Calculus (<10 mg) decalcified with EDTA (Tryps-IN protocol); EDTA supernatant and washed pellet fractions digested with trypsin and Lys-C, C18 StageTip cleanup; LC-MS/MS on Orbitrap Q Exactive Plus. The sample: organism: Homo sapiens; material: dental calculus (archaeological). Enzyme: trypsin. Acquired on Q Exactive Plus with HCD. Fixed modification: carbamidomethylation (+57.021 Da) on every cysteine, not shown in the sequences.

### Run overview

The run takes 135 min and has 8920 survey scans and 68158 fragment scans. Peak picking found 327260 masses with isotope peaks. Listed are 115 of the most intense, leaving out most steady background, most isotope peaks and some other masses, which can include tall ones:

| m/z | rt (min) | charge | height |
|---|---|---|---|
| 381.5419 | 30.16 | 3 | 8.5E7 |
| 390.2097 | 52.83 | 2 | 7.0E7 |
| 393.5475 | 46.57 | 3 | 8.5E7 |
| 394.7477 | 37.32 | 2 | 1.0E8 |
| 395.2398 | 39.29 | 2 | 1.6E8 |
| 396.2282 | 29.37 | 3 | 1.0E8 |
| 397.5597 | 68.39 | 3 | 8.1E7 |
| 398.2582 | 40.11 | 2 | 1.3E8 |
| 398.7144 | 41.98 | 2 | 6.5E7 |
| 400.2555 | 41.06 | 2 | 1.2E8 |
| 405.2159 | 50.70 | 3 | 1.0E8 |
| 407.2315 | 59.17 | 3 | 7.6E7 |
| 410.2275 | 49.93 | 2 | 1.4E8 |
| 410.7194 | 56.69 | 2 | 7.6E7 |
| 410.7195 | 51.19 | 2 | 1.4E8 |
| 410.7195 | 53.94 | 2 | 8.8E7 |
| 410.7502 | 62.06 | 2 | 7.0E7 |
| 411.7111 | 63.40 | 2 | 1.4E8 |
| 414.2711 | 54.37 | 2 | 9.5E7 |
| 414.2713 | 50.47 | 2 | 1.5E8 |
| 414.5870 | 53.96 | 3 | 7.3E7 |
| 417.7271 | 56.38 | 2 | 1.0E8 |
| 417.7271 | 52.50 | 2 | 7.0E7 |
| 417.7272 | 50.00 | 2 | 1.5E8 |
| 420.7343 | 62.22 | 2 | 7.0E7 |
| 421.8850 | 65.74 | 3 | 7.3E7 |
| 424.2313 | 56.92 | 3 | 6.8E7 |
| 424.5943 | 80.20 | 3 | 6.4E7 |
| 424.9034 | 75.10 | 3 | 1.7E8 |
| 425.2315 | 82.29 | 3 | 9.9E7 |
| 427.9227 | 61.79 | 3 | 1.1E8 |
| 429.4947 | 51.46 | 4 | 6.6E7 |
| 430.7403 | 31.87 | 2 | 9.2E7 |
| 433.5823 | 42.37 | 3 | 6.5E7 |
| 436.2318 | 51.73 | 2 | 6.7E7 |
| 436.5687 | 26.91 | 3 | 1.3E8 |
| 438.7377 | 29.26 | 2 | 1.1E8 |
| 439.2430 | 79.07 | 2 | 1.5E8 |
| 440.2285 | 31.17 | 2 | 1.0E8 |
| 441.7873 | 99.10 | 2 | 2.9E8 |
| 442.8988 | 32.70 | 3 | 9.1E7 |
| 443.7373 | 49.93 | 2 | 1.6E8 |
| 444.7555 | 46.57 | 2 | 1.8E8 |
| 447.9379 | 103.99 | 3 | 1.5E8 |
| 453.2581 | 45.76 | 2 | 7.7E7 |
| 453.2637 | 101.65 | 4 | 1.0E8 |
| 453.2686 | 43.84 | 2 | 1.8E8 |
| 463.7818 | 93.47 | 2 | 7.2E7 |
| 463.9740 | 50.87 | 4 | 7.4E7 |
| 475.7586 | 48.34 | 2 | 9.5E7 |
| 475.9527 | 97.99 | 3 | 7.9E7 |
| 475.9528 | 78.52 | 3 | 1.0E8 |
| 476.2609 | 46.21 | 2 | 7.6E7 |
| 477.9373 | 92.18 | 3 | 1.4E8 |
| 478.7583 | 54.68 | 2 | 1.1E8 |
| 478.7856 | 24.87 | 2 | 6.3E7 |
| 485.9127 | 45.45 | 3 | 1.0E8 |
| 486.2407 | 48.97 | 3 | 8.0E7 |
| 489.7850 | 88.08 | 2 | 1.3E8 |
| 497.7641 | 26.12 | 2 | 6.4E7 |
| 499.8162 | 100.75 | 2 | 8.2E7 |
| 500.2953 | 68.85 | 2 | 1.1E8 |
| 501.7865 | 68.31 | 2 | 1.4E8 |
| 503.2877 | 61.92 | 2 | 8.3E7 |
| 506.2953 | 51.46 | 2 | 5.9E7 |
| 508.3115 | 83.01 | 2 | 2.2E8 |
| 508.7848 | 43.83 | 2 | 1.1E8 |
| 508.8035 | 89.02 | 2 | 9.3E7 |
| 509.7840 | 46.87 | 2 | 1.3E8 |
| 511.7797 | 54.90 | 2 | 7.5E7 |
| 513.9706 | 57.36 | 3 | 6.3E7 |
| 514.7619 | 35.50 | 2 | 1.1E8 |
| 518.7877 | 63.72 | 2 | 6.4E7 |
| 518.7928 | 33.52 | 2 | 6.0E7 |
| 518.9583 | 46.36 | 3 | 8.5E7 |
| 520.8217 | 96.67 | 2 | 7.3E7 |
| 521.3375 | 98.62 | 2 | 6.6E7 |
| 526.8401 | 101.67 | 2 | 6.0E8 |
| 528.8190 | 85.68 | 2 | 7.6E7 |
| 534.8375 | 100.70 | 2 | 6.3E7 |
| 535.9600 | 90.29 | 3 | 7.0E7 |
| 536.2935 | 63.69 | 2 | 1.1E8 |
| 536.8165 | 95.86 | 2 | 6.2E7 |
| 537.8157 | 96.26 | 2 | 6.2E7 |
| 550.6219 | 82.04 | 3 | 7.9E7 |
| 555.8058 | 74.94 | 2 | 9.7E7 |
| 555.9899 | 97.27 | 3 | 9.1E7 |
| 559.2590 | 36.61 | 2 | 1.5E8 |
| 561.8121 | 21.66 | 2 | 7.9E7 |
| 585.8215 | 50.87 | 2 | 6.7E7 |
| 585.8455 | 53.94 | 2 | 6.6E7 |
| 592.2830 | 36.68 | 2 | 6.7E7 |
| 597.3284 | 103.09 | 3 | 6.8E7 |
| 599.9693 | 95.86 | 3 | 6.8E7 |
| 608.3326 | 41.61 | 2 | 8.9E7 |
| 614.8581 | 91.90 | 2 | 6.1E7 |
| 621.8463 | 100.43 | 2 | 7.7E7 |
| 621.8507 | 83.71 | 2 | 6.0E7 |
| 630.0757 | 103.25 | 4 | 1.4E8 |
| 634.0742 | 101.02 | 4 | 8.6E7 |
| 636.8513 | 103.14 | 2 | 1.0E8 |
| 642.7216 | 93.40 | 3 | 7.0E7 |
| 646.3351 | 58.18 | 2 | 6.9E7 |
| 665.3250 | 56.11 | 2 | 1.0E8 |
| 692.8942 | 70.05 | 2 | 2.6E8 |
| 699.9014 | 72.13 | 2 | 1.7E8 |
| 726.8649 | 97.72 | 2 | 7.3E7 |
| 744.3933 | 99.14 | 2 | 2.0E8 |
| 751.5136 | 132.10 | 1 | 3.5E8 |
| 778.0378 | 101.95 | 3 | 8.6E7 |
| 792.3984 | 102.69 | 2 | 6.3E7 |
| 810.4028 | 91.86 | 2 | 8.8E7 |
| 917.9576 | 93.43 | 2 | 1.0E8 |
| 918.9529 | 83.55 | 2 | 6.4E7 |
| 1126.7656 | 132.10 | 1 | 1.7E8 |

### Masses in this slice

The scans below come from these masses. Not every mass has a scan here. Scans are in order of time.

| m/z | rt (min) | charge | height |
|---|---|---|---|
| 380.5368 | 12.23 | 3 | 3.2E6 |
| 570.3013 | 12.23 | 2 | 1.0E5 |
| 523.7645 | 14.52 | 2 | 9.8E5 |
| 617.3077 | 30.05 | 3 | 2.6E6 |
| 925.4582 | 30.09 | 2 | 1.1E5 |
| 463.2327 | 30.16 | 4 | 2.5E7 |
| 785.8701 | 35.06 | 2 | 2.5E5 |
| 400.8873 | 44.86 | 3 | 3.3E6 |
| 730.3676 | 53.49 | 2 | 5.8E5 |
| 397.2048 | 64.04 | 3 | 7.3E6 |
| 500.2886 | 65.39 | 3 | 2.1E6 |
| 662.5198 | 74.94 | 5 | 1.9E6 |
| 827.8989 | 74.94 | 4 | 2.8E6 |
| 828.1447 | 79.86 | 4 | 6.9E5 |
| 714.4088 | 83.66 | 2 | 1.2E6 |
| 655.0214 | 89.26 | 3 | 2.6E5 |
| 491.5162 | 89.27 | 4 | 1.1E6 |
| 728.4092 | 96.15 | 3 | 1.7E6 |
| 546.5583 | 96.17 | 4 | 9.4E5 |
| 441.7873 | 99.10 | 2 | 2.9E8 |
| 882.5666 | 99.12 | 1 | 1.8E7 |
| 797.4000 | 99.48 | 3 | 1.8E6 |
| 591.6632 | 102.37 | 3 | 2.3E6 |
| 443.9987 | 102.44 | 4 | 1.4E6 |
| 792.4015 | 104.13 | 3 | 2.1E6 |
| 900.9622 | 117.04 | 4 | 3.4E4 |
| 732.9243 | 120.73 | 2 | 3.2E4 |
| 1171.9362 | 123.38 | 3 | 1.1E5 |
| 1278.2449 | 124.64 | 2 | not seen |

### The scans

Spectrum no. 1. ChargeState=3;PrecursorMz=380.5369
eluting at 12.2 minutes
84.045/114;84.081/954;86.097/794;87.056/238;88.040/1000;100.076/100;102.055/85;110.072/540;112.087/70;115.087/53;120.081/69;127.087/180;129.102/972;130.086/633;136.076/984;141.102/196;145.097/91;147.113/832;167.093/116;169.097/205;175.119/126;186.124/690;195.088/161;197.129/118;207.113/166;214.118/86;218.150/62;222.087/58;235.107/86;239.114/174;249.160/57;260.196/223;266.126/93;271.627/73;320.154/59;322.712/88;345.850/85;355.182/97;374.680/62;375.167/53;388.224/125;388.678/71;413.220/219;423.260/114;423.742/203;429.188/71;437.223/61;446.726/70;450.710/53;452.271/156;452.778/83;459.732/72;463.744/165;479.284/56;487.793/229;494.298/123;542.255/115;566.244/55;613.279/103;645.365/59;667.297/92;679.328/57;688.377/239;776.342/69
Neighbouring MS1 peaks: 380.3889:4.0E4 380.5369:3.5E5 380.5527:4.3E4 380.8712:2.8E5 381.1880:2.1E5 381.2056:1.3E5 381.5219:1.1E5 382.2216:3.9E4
Candidates: {"NVTHGHAYIK": "99%"}
Annotated peaks: y1 147.113 | y2 260.196 | y3 423.260 | y4 494.298 | y6 688.377 | y7^2+ 413.220 | y8^2+ 463.744 | b2 214.118 | y1-H2O 129.102 | y1-NH3 130.086 | a1 87.056 | a2 186.124 | internal HG-CO 167.093 | internal HG 195.088 | internal AY-CO 207.113 | internal AY 235.107 | internal TH 239.114 | internal GHA 266.126 | internal GHAY 429.188 | immonium K-NH3 84.081 | immonium L/I 86.097 | immonium H 110.072 | immonium Y 136.076

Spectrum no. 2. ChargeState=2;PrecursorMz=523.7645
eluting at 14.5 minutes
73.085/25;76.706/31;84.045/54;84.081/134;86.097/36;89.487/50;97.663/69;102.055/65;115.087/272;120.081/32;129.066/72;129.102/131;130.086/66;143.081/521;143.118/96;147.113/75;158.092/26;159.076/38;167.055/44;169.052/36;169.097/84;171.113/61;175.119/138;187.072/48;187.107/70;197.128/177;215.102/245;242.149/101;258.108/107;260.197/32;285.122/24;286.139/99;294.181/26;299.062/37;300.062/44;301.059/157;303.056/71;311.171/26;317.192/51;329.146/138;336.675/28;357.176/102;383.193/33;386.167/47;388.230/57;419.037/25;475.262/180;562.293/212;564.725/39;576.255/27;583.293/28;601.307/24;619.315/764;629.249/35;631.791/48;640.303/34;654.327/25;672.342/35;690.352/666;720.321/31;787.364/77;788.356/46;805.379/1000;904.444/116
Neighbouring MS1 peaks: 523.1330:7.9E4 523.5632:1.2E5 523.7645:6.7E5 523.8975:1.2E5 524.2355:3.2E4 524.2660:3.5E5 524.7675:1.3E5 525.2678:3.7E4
Candidates: {"AAVDAGSSAAAR": "99%"}
Annotated peaks: y1 175.119 | y3 317.192 | y4 388.230 | y5 475.262 | y6 562.293 | y7 619.315 | y8 690.352 | y9 805.379 | y10 904.444 | b2 143.081 | b3 242.149 | b4 357.176 | y1-NH3 158.092 | y7-H2O 601.307 | y8-H2O 672.342 | y8-H2O^2+ 336.675 | y9-H2O 787.364 | y9-NH3 788.356 | a2 115.087 | internal AG 129.066 | internal AV-CO 143.118 | internal SA 159.076 | internal AV 171.113 | internal DA 187.072 | internal VD-CO 187.107 | internal VD 215.102 | internal AVD 286.139

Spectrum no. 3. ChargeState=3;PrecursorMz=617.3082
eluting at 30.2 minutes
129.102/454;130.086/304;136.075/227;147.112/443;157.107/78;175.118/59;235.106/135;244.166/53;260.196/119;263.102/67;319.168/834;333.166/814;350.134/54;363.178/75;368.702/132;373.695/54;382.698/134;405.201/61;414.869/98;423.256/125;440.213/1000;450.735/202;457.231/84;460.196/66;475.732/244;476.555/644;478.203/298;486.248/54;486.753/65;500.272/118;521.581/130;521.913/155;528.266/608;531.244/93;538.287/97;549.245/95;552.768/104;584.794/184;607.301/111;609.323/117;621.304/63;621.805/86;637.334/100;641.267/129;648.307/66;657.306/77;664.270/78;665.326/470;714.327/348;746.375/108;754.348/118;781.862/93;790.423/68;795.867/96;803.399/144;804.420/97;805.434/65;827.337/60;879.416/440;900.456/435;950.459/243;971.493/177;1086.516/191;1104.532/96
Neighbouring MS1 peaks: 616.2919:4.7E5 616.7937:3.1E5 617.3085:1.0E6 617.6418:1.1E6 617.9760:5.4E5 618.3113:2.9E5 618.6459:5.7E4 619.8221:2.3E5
Candidates: {"RHYAHVDAPGHADYIK": "99%"}
Annotated peaks: y1 147.112 | y2 260.196 | y3 423.256 | y4 538.287 | y5 609.323 | y6 746.375 | y6^2+ 373.695 | y7 803.399 | y8 900.456 | y8^2+ 450.735 | y9 971.493 | y9^2+ 486.248 | y10 1086.516 | b3 457.231 | b4 528.266 | b5 665.326 | b5^2+ 333.166 | b6^2+ 382.698 | b7 879.416 | b7^2+ 440.213 | b8 950.459 | b8^2+ 475.732 | b10 1104.532 | b10^2+ 552.768 | b11^2+ 621.304 | b13^2+ 714.327 | b14^2+ 795.867 | y1-H2O 129.102 | y1-NH3 130.086 | b5-NH3 648.307 | a4 500.272 | a5 637.334 | internal YA 235.106 | internal ADY 350.134 | internal APGH 363.178 | internal PGHAD 478.203 | internal PGHADY 641.267 | immonium Y 136.075 | y9^2+ isotope 486.753 | b11^2+ isotope 621.805

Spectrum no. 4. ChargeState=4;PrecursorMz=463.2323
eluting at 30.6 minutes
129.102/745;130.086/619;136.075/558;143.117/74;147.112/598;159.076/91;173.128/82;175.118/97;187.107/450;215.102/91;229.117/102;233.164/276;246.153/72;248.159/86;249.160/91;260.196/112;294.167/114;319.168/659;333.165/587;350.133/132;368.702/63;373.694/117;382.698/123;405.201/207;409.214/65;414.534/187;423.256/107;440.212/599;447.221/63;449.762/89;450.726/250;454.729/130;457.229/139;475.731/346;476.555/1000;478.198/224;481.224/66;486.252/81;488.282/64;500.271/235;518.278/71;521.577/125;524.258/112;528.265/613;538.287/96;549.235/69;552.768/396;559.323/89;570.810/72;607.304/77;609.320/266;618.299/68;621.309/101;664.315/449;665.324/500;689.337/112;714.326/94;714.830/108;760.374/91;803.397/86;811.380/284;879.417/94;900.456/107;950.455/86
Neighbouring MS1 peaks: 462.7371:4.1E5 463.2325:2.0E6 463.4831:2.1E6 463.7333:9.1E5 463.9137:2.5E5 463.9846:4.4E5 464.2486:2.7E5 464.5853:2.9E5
The same neutral mass as scan 3, in a different charge state and at about the same time. Recurring here: that scan's y3, y4, y5, y6^2+, y7, y8, y8^2+ and y9^2+.
Candidates: {"RHYAHVDAPGHADYIK": "99%"}
Annotated peaks: y1 147.112 | y2 260.196 | y3 423.256 | y4 538.287 | y5 609.320 | y6^2+ 373.694 | y7 803.397 | y8 900.456 | y8^2+ 450.726 | y9^2+ 486.252 | b2 294.167 | b3 457.229 | b3^2+ 229.117 | b4 528.265 | b5 665.324 | b5^2+ 333.165 | b6^2+ 382.698 | b7 879.417 | b7^2+ 440.212 | b8 950.455 | b8^2+ 475.731 | b9^2+ 524.258 | b10^2+ 552.768 | b11^3+ 414.534 | b13^2+ 714.326 | b13^3+ 476.555 | y1-H2O 129.102 | y1-NH3 130.086 | a4 500.271 | internal VD-CO 187.107 | internal VD 215.102 | internal ADY 350.133 | immonium Y 136.075 | b13^2+ isotope 714.830

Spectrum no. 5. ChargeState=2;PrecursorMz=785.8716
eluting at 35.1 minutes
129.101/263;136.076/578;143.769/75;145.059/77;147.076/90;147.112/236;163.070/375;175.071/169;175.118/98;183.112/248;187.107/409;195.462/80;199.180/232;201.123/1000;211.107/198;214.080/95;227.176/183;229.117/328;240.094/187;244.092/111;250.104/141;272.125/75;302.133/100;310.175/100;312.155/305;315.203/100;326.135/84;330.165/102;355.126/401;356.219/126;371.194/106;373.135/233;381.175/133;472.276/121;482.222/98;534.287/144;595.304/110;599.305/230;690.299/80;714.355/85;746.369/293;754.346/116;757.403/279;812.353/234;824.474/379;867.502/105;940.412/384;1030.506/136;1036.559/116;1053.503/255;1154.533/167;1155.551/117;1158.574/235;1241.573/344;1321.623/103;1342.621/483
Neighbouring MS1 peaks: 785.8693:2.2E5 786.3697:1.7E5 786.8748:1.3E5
Candidates: {"EVTSTIQRDQYSSG": "99%"}
Annotated peaks: y2 163.070 | y3 250.104 | y7 812.353 | y8 940.412 | y9 1053.503 | y10 1154.533 | y11 1241.573 | y12 1342.621 | b2 229.117 | b3 330.165 | b9 1030.506 | b10 1158.574 | b11 1321.623 | y2-H2O 145.059 | b2-H2O 211.107 | b3-H2O 312.155 | a2 201.123 | internal SS-CO 147.076 | internal SS 175.071 | internal DQ 244.092 | immonium Y 136.076

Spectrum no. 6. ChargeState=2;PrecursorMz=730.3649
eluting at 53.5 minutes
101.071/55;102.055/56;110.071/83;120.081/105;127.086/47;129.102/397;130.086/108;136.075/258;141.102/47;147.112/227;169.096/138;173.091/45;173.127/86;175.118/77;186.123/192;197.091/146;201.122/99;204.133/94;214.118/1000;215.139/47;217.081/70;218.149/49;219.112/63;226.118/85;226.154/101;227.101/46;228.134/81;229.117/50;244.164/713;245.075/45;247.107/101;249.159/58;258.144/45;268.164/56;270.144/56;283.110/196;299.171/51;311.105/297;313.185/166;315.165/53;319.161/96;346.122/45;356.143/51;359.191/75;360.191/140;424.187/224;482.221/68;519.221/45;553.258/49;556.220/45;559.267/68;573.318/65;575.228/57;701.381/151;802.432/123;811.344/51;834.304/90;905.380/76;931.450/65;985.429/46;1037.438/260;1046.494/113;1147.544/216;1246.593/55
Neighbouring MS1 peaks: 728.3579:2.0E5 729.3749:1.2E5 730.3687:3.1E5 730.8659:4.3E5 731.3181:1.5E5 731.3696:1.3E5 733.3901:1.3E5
Candidates: {"VNVTDETGATIDPK": "99%"}
Annotated peaks: y1 147.112 | y2 244.164 | y3 359.191 | y5 573.318 | y7 701.381 | y8 802.432 | y10 1046.494 | y11 1147.544 | b2 214.118 | b3 313.185 | y1-H2O 129.102 | y1-NH3 130.086 | y2-H2O 226.154 | b2-NH3 197.091 | a2 186.123 | internal AT 173.091 | internal VT-CO 173.127 | internal VT 201.122 | internal TI 215.139 | internal TD 217.081 | internal ID 229.117 | internal DE 245.075 | internal NVT 315.165 | internal TDE 346.122 | immonium E 102.055

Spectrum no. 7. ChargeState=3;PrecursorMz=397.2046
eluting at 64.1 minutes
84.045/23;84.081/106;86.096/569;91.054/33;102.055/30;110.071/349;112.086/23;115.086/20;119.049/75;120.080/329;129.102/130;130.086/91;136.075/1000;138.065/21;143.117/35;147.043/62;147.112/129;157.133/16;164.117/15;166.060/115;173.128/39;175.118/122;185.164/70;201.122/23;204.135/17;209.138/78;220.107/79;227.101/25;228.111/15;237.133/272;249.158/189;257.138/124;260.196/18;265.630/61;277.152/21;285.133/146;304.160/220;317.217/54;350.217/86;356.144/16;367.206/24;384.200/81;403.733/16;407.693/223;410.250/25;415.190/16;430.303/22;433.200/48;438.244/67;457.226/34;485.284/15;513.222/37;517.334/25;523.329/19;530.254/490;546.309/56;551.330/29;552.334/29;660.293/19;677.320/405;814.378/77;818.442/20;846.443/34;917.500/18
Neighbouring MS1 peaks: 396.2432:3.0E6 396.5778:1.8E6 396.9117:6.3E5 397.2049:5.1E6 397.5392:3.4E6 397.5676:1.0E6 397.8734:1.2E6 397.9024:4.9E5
Candidates: {"YIVHFPEER": "99%"}
Annotated peaks: y1 175.118 | y2 304.160 | y3 433.200 | y4 530.254 | y4^2+ 265.630 | y5 677.320 | y6 814.378 | y6^2+ 407.693 | y7^2+ 457.226 | b2 277.152 | y3-H2O 415.190 | y4-NH3 513.222 | y5-NH3 660.293 | a2 249.158 | internal VH-CO 209.138 | internal PE 227.101 | internal VH 237.133 | internal HF-CO 257.138 | internal HF 285.133 | internal IVH 350.217 | internal PEE 356.144 | internal VHF 384.200 | immonium E-H2O 84.045 | immonium L/I 86.096 | immonium E 102.055 | immonium H 110.071 | immonium R-NH3 112.086 | immonium F 120.080 | immonium Y 136.075

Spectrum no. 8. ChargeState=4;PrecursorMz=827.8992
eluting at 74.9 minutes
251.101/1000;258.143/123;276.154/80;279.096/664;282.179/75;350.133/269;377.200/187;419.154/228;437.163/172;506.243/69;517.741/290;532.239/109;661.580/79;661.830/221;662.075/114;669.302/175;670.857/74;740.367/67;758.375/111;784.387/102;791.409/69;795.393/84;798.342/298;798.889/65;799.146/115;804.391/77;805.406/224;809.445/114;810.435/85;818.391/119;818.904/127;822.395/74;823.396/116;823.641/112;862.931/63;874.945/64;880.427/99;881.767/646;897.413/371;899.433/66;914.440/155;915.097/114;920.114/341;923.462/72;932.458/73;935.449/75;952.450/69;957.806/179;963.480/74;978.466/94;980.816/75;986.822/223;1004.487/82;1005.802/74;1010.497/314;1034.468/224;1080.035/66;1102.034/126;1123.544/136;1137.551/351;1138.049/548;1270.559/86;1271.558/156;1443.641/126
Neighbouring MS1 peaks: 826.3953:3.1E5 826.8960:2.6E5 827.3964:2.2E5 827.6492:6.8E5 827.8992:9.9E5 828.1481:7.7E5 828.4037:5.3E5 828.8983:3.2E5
Candidates: {"DYASIDAAPEERERGITINTAHVEYETEK picked at isotope +1": "99%"}
Annotated peaks: y2 276.154 | y3 377.200 | y4 506.243 | y5 669.302 | y6 798.342 | y7 897.413 | y8 1034.468 | y8^2+ 517.741 | y19^2+ 1138.049 | y23^3+ 881.767 | y24^3+ 920.114 | y25^3+ 957.806 | y26^3+ 986.822 | y26^4+ 740.367 | y27^3+ 1010.497 | y28^4+ 798.889 | b2 279.096 | b3 350.133 | b4 437.163 | b20^2+ 1102.034 | b21^2+ 1137.551 | b22^3+ 804.391 | b24^3+ 880.427 | y2-H2O 258.143 | b4-H2O 419.154 | b5-H2O 532.239 | a2 251.101 | p-NH3^4+ 823.396 | y28^4+ isotope 799.146 | p-NH3^4+ isotope 823.641

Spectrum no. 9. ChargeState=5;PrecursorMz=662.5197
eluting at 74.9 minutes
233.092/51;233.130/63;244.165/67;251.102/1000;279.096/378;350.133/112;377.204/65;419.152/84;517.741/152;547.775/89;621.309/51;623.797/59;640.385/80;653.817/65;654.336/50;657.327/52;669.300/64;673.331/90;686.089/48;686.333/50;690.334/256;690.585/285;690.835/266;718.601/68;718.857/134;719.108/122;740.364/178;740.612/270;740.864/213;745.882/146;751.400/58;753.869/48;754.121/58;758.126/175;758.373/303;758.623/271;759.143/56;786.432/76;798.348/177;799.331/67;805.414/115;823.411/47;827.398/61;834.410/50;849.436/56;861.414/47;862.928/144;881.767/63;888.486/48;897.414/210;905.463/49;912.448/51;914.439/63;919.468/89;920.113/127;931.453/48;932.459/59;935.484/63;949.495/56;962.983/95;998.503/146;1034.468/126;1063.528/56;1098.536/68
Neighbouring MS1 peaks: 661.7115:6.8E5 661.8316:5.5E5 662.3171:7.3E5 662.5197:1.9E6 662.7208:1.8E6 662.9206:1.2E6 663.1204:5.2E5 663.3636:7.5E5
Candidates: {"DYASIDAAPEERERGITINTAHVEYETEK picked at isotope +1": "85%", "DYASIDAAPEERERGITIN(+0.98)TAHVEYETEK": "5%"}
Annotated peaks, taking the likeliest candidate: y3 377.204 | y5 669.300 | y6 798.348 | y7 897.414 | y8 1034.468 | y8^2+ 517.741 | y21^3+ 834.410 | y23^3+ 881.767 | y24^3+ 920.113 | b2 279.096 | b3 350.133 | b4-H2O 419.152 | a2 251.102

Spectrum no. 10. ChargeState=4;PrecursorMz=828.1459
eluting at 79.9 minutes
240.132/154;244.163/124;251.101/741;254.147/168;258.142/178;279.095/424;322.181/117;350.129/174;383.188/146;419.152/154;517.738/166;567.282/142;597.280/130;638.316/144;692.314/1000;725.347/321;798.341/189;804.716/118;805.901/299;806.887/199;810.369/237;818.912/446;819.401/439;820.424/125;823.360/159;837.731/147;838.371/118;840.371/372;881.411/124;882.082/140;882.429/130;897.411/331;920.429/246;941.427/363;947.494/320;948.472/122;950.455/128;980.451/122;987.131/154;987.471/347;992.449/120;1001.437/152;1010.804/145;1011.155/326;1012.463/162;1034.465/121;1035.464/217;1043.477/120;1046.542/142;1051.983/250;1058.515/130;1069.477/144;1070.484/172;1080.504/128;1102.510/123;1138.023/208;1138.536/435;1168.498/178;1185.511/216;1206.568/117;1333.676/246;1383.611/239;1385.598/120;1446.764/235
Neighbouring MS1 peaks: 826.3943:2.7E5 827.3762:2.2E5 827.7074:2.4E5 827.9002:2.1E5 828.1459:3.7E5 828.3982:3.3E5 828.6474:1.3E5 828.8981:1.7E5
Candidates: {"DYASIDAAPEERERGITIN(+0.98)TAHVEYETEK picked at isotope +1": "90%"}
Annotated peaks: y6 798.341 | y7 897.411 | y8 1034.465 | y8^2+ 517.738 | y10 1206.568 | y19^2+ 1138.536 | y23^3+ 882.082 | y24^3+ 920.429 | y26^3+ 987.131 | y27^3+ 1010.804 | b2 279.095 | b3 350.129 | b19^2+ 1051.983 | b20^2+ 1102.510 | b21^2+ 1138.023 | b22^3+ 804.716 | b23^3+ 837.731 | y2-H2O 258.142 | y17-NH3^2+ 987.471 | b4-H2O 419.152 | b19-NH3^2+ 1043.477 | a2 251.101 | internal AAP 240.132 | y8 isotope 1035.464

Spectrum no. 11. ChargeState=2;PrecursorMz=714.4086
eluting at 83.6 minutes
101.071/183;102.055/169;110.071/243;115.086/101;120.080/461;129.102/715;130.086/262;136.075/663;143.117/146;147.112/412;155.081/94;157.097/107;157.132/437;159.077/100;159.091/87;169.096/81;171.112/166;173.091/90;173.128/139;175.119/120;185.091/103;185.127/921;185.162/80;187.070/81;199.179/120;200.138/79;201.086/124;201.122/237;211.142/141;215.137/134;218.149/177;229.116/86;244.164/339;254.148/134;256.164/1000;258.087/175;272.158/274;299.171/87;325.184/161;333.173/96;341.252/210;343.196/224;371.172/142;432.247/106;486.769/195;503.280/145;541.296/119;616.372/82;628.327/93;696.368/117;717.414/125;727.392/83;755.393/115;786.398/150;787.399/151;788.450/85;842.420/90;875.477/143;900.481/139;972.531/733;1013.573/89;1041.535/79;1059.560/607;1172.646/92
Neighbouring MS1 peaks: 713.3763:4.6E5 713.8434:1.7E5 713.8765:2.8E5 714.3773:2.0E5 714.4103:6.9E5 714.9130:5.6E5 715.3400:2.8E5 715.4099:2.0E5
Candidates: {"LSAIAPSATLAVDAK": "90%", "LSAAIPSATLAVDAK": "5%"}
Annotated peaks, taking the likeliest candidate: y1 147.112 | y2 218.149 | y3 333.173 | y4 432.247 | y5 503.280 | y6 616.372 | y7 717.414 | y8 788.450 | y9 875.477 | y10 972.531 | y10^2+ 486.769 | b2 201.122 | b3 272.158 | y1-H2O 129.102 | y1-NH3 130.086 | y2-H2O 200.138 | b3-H2O 254.148 | a2 173.128 | a3 244.164 | internal AIA 256.164 | internal SAIA 343.196 | internal PSATLA 541.296

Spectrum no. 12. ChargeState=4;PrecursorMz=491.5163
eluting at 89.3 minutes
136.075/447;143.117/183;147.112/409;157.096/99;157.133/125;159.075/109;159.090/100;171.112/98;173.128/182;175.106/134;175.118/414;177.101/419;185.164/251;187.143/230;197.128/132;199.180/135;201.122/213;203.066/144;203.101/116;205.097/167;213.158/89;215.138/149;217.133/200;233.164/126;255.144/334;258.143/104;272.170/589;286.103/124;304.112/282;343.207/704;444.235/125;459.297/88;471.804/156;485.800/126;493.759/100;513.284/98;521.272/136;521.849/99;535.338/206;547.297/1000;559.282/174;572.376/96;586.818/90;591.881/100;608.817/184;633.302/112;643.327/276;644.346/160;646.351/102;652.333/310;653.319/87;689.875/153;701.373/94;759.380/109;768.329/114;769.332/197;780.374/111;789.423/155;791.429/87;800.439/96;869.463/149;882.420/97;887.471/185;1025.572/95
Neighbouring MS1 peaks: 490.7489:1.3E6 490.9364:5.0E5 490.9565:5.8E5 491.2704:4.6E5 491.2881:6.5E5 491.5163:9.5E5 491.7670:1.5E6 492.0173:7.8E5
Candidates: {"SDTIKADRVMVSIGFAPR": "99%"}
Annotated peaks: y1 175.118 | y2 272.170 | y3 343.207 | y5 547.297 | b2 203.066 | b3 304.112 | b8^2+ 444.235 | b9^2+ 493.759 | b10^2+ 559.282 | b11^2+ 608.817 | b12^2+ 652.333 | y2-NH3 255.144 | b3-H2O 286.103 | b12-H2O^2+ 643.327 | internal IG-CO 143.117 | internal IG 171.112 | internal SI-CO 173.128 | internal GF-CO 177.101 | internal TI-CO 187.143 | internal TI-H2O 197.128 | internal SI 201.122 | internal GF 205.097 | internal TI 215.138 | internal SIG 258.143

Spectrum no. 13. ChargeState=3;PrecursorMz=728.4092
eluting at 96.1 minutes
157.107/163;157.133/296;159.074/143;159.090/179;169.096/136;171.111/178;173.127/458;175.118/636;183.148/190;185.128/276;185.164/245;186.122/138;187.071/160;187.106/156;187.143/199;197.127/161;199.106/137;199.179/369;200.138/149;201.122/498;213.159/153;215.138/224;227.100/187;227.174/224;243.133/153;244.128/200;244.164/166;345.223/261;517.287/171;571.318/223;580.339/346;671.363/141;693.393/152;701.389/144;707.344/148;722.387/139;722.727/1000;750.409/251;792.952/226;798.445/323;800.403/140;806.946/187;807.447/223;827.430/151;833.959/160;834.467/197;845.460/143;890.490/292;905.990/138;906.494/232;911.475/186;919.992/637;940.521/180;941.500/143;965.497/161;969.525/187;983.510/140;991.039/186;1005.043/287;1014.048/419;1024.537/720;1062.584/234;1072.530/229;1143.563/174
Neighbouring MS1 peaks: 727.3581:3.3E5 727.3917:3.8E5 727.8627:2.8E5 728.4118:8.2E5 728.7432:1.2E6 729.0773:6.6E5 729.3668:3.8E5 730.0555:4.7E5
Candidates: {"RFVNPLYIRPENIPEVAR": "99%"}
Annotated peaks: y1 175.118 | y3 345.223 | y5 571.318 | y7 798.445 | y9 1024.537 | y14^2+ 833.959 | y16^2+ 940.521 | y17^2+ 1014.048 | b4 517.287 | b7 890.490 | b9^2+ 580.339 | b11^2+ 693.393 | b12^2+ 750.409 | b13^2+ 806.946 | b15^2+ 919.992 | b16^2+ 969.525 | b17^2+ 1005.043 | y1-H2O 157.107 | b15-NH3^2+ 911.475 | p-H2O^3+ 722.387 | p-NH3^3+ 722.727 | internal VA 171.111 | internal PE-CO 199.106 | internal PE 227.100 | b13^2+ isotope 807.447 | y14^2+ isotope 834.467

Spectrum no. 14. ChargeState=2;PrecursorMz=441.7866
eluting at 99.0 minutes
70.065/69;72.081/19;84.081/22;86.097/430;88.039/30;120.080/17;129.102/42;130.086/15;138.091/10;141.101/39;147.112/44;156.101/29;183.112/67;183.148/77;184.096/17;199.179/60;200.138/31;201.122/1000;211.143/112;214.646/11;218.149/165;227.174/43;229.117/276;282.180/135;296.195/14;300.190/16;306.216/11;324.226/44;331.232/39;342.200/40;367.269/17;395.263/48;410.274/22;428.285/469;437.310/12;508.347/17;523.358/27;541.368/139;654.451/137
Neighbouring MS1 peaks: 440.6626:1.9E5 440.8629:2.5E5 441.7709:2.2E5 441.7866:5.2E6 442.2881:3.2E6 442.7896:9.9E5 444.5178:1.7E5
Candidates: {"DLLLPLAK": "99%"}
Annotated peaks: y1 147.112 | y2 218.149 | y3 331.232 | y4 428.285 | y4^2+ 214.646 | y5 541.368 | y6 654.451 | b2 229.117 | b3 342.200 | y1-H2O 129.102 | y1-NH3 130.086 | y2-H2O 200.138 | y4-H2O 410.274 | a1 88.039 | a2 201.122 | internal LP-CO 183.148 | internal LL-CO 199.179 | internal LP 211.143 | internal LL 227.174 | internal PLA 282.180 | internal LLP 324.226 | internal LPLA 395.263 | internal LLLP 437.310 | immonium P 70.065 | immonium K-NH3 84.081 | immonium L/I 86.097

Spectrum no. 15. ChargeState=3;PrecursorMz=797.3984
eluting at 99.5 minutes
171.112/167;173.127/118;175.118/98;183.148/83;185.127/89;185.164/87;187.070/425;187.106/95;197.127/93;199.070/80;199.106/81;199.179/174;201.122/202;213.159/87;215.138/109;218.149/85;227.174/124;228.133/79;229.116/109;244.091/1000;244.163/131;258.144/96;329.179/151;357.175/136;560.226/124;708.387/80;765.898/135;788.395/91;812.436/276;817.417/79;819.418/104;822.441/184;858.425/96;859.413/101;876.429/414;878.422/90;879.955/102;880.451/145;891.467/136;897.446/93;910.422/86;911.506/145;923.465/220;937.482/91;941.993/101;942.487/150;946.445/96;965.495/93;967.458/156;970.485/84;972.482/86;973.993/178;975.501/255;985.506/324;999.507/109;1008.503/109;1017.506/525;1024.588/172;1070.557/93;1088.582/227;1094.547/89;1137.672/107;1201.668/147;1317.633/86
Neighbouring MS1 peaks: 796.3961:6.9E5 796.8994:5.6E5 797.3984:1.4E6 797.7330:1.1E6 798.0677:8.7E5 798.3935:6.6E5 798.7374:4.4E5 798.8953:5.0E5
Candidates: {"DAGLSTSDIDDVILVGGQSRM(+15.99)PK": "99%"}
Annotated peaks: y2 244.163 | y7 819.418 | y8 876.429 | y9 975.501 | y10 1088.582 | y11 1201.668 | y13^2+ 708.387 | y14^2+ 765.898 | y15^2+ 822.441 | y16^2+ 879.955 | y17^2+ 923.465 | y18^2+ 973.993 | y19^2+ 1017.506 | b2 187.070 | b3 244.091 | b4 357.175 | y8-CH4SO 812.436 | y8-H2O 858.425 | y8-NH3 859.413 | y9-CH4SO 911.506 | y10-CH4SO 1024.588 | y11-CH4SO 1137.672 | y17-CH4SO^2+ 891.467 | y18-CH4SO^2+ 941.993 | y19-CH4SO^2+ 985.506 | y19-H2O^2+ 1008.503 | a4 329.179 | internal GL 171.112 | internal LS-CO 173.127 | internal VI-CO 185.164 | internal IL-CO 199.179 | internal LS 201.122 | internal VI 213.159 | internal IL 227.174 | internal DI 229.116 | internal GLS 258.144 | y16^2+ isotope 880.451 | y18-CH4SO^2+ isotope 942.487

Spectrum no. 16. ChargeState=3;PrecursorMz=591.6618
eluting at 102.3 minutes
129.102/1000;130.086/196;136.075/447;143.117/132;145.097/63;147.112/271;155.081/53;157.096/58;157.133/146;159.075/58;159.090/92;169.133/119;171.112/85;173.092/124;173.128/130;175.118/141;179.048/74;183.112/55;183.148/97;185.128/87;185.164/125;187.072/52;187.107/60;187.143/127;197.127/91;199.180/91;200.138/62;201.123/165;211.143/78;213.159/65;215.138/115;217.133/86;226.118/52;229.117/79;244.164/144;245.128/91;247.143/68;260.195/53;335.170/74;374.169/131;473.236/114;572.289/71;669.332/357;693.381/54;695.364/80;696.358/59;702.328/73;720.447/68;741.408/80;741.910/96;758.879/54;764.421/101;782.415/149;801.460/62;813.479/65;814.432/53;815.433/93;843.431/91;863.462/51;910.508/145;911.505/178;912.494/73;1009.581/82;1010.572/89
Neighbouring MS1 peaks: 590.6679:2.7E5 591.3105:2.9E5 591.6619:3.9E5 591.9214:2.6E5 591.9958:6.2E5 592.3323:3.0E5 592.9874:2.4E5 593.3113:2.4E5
Candidates: {"KYPFEVVKLPFYSR": "99%"}
Annotated peaks: y1 175.118 | y5 669.332 | y5^2+ 335.170 | y6 782.415 | y7 910.508 | y8 1009.581 | y12^2+ 741.408 | b7 863.462 | y13-NH3^2+ 814.432 | internal PFE 374.169 | internal PFEV 473.236 | immonium Y 136.075 | y12^2+ isotope 741.910

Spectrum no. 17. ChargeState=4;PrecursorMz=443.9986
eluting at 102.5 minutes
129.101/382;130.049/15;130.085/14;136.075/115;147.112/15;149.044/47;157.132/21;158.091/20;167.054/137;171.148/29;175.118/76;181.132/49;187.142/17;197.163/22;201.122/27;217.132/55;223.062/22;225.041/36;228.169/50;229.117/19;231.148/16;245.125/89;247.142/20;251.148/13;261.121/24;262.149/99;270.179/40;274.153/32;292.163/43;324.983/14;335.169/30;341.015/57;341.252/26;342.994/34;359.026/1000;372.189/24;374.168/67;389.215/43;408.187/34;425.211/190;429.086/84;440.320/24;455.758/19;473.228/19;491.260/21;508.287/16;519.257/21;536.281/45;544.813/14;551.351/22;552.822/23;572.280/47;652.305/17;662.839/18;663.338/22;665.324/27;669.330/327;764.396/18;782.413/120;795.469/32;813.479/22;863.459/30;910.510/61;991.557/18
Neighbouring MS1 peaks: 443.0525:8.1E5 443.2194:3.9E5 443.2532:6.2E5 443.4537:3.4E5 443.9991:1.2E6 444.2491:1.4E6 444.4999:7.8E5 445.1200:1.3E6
Same neutral mass as scan 16, in a different charge state and at about the same time. Shared peaks include that scan's b7, y1, y5, y5^2+, y6 and y7.
Candidates: {"KYPFEVVKLPFYSR": "99%"}
Annotated peaks: y1 175.118 | y2 262.149 | y3 425.211 | y4 572.280 | y5 669.330 | y5^2+ 335.169 | y6 782.413 | y7 910.510 | y7^2+ 455.758 | b2 292.163 | b3 389.215 | b4 536.281 | b5 665.324 | b6 764.396 | b7 863.459 | b8 991.557 | b9^2+ 552.822 | y1-NH3 158.091 | y2-NH3 245.125 | y3-NH3 408.187 | y5-NH3 652.305 | b2-H2O 274.153 | b3-NH3 372.189 | b4-NH3 519.257 | a4 508.287 | internal VKL 341.252 | internal PFE 374.168 | internal VVKL 440.320 | immonium Y 136.075

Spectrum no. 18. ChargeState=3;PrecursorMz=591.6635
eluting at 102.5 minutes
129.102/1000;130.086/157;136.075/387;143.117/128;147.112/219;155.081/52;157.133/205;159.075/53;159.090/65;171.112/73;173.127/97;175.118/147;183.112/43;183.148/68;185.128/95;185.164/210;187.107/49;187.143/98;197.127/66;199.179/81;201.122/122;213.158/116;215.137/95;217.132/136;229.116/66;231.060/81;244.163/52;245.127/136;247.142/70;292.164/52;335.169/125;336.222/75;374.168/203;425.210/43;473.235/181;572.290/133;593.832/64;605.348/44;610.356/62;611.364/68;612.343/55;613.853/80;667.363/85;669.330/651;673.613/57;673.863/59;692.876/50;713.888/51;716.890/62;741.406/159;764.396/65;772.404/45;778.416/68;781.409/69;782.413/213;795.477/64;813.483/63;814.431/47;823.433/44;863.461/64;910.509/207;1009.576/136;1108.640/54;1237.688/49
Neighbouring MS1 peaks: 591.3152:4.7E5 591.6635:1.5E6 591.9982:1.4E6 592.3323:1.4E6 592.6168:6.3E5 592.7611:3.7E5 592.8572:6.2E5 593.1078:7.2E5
The same neutral mass as scan 17, in a different charge state and at about the same time. Shared peaks include scan 17's b6, b7, y1, y3, y5, y5^2+, y6 and y7.
Candidates: {"KYPFEVVKLPFYSR": "99%"}
Annotated peaks: y1 175.118 | y3 425.210 | y5 669.330 | y5^2+ 335.169 | y6 782.413 | y7 910.509 | y8 1009.576 | y9 1108.640 | y10 1237.688 | y11^2+ 692.876 | y12^2+ 741.406 | b2 292.164 | b6 764.396 | b7 863.461 | y13-NH3^2+ 814.431 | internal PFE 374.168 | internal PFEV 473.235 | immonium Y 136.075

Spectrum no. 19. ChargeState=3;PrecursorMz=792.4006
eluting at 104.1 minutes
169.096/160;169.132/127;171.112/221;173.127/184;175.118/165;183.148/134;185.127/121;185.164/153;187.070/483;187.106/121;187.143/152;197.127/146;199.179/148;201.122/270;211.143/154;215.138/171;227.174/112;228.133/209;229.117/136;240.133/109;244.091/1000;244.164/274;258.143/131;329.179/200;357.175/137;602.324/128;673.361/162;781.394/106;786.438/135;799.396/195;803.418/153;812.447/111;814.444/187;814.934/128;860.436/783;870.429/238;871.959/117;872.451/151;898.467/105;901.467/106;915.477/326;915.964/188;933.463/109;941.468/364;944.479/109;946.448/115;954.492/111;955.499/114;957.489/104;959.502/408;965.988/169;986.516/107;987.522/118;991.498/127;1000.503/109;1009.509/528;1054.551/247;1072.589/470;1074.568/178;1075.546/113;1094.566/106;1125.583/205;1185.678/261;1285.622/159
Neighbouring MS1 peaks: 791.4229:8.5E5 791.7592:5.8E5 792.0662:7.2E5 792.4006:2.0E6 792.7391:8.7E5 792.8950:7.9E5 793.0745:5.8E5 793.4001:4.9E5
Candidates: {"DAGLSTSDIDDVILVGGQSRMPK picked at isotope +1": "99%"}
Annotated peaks: y2 244.164 | y7 803.418 | y8 860.436 | y9 959.502 | y10 1072.589 | y11 1185.678 | y15^2+ 814.444 | y16^2+ 871.959 | y17^2+ 915.477 | y18^2+ 965.988 | y19^2+ 1009.509 | y21^2+ 1094.566 | b2 187.070 | b3 244.091 | b4 357.175 | b20^2+ 1000.503 | y18-NH3^2+ 957.489 | b20-H2O^2+ 991.498 | a4 329.179 | internal GL 171.112 | internal LS-CO 173.127 | internal IL-CO 199.179 | internal LS 201.122 | internal IL 227.174 | internal DI 229.117 | internal GLS-H2O 240.133 | internal GLS 258.143

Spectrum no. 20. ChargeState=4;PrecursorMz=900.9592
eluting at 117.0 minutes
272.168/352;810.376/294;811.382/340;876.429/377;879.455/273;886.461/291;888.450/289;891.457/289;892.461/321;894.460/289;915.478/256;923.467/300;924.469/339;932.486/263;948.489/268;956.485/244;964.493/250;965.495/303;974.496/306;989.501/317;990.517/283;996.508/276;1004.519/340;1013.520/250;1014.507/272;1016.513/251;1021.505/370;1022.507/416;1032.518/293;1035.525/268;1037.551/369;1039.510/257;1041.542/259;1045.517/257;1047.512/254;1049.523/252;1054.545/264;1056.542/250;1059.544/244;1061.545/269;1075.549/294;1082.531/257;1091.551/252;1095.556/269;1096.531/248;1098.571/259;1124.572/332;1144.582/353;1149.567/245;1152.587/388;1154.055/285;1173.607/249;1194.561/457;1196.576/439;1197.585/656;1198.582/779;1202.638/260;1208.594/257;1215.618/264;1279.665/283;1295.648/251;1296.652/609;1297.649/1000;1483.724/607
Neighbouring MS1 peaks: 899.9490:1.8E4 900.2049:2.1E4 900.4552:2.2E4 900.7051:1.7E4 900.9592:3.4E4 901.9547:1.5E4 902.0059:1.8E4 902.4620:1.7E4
Candidates: no reliable match

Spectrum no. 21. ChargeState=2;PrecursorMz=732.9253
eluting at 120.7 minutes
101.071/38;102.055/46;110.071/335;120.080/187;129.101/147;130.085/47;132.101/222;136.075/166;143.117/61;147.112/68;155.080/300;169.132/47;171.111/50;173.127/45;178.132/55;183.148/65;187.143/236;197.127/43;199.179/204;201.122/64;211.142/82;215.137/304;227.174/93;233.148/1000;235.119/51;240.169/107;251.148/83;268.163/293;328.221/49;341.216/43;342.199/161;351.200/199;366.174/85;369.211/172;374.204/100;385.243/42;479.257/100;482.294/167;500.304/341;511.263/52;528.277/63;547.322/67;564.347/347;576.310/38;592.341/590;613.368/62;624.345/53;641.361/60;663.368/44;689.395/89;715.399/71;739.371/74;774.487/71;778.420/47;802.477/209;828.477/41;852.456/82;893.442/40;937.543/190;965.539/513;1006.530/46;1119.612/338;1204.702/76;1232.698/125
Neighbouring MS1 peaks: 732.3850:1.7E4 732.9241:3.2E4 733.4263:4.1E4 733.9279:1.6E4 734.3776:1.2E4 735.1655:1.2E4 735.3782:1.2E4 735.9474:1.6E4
Candidates: {"LLDLHPLYPGLTL": "99%"}
Annotated peaks: y1 132.101 | y2 233.148 | y5 500.304 | y6 663.368 | b2 227.174 | b3 342.199 | b5 592.341 | b6 689.395 | b7 802.477 | b8 965.539 | b10 1119.612 | b11 1232.698 | y2-H2O 215.137 | y3-H2O 328.221 | y4-H2O 385.243 | y5-H2O 482.294 | a2 199.179 | a5 564.347 | a7 774.487 | a8 937.543 | a11 1204.702 | internal GL-CO 143.117 | internal PG 155.080 | internal GL 171.111 | internal PL-CO 183.148 | internal PL 211.142 | internal HP 235.119 | internal LH 251.148 | internal PGL 268.163 | internal DLH 366.174 | internal PGLT 369.211 | internal PLY 374.204 | internal LDLH 479.257 | internal HPLY 511.263 | internal PLYPG 528.277 | internal PLYPGL 641.361 | immonium H 110.071 | immonium Y 136.075

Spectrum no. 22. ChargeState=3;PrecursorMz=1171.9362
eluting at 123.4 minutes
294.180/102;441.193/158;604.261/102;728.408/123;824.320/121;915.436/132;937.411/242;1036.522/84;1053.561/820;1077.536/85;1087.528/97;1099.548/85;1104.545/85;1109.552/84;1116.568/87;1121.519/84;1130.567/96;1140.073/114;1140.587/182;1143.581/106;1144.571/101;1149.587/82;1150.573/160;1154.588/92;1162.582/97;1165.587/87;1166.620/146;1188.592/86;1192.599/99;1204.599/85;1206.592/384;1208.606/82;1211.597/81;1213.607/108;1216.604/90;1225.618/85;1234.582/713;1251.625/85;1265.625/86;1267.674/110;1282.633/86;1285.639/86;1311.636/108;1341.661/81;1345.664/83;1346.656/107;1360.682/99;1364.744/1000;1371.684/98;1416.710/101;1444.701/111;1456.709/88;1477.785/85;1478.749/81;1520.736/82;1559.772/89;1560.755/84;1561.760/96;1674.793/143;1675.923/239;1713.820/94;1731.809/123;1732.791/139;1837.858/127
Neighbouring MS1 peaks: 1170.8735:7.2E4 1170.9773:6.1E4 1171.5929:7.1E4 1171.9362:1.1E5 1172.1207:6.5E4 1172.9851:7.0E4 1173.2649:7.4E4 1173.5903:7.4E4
Candidates: {"CGSSRFELPSIPLDDYPTLPTLPEVTGAINPR picked at isotope +1": "90%"}
Annotated peaks: y7 728.408 | y10 1053.561 | y12 1267.674 | y13 1364.744 | y16 1675.923 | y21^2+ 1140.073 | b7 824.320 | b8 937.411 | b10 1121.519 | b11 1234.582 | b13 1444.701 | b14 1559.772 | b15 1674.793 | b16 1837.858 | y10-NH3 1036.522 | a11 1206.592 | p-H2O^3+ 1165.587 | internal PLDD 441.193 | internal PLDDY 604.261

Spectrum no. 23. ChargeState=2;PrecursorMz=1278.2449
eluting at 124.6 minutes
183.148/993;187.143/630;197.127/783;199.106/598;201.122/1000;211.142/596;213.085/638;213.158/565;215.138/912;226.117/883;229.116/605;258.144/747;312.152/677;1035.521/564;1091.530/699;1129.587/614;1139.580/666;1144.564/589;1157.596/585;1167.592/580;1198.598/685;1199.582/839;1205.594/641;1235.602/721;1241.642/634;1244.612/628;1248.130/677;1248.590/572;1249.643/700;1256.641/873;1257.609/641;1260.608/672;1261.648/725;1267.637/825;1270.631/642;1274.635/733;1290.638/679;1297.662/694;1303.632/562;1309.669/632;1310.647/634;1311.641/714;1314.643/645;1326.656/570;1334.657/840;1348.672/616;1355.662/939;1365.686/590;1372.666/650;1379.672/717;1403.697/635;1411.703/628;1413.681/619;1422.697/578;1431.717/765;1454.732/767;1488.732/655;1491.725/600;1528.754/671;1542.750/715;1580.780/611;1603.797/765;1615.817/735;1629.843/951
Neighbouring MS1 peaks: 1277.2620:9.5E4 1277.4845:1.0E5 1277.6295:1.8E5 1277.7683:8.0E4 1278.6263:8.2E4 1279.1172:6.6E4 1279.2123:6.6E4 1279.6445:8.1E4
Candidates: unidentified

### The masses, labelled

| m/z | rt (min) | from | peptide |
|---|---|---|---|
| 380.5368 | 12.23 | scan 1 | NVTHGHAYIK |
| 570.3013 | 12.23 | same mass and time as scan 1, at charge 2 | NVTHGHAYIK |
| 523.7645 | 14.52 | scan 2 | AAVDAGSSAAAR |
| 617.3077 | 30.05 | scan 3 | RHYAHVDAPGHADYIK |
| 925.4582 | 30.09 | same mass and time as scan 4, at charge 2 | RHYAHVDAPGHADYIK |
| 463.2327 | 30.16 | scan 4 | RHYAHVDAPGHADYIK |
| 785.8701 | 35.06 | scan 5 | EVTSTIQRDQYSSG |
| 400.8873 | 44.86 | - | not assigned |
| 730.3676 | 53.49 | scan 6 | VNVTDETGATIDPK |
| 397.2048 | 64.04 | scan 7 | YIVHFPEER |
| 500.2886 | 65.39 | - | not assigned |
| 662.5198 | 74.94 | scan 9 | DYASIDAAPEERERGITINTAHVEYETEK picked at isotope +1 |
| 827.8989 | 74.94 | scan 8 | DYASIDAAPEERERGITINTAHVEYETEK picked at isotope +1 |
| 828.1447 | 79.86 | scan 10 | DYASIDAAPEERERGITIN(+0.98)TAHVEYETEK picked at isotope +1 |
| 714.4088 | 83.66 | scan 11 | LSAIAPSATLAVDAK |
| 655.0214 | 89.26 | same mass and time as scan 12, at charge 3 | SDTIKADRVMVSIGFAPR |
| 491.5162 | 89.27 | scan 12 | SDTIKADRVMVSIGFAPR |
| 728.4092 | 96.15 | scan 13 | RFVNPLYIRPENIPEVAR |
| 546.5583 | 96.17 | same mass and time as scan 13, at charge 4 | RFVNPLYIRPENIPEVAR |
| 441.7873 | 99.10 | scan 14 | DLLLPLAK |
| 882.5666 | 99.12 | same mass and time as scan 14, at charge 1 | DLLLPLAK |
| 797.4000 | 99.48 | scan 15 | DAGLSTSDIDDVILVGGQSRM(+15.99)PK |
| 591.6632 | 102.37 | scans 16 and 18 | KYPFEVVKLPFYSR |
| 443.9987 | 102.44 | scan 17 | KYPFEVVKLPFYSR |
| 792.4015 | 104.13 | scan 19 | DAGLSTSDIDDVILVGGQSRMPK picked at isotope +1 |
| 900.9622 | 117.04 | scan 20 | not assigned |
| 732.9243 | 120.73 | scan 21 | LLDLHPLYPGLTL |
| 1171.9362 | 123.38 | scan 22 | CGSSRFELPSIPLDDYPTLPTLPEVTGAINPR picked at isotope +1 |
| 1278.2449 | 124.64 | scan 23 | not assigned |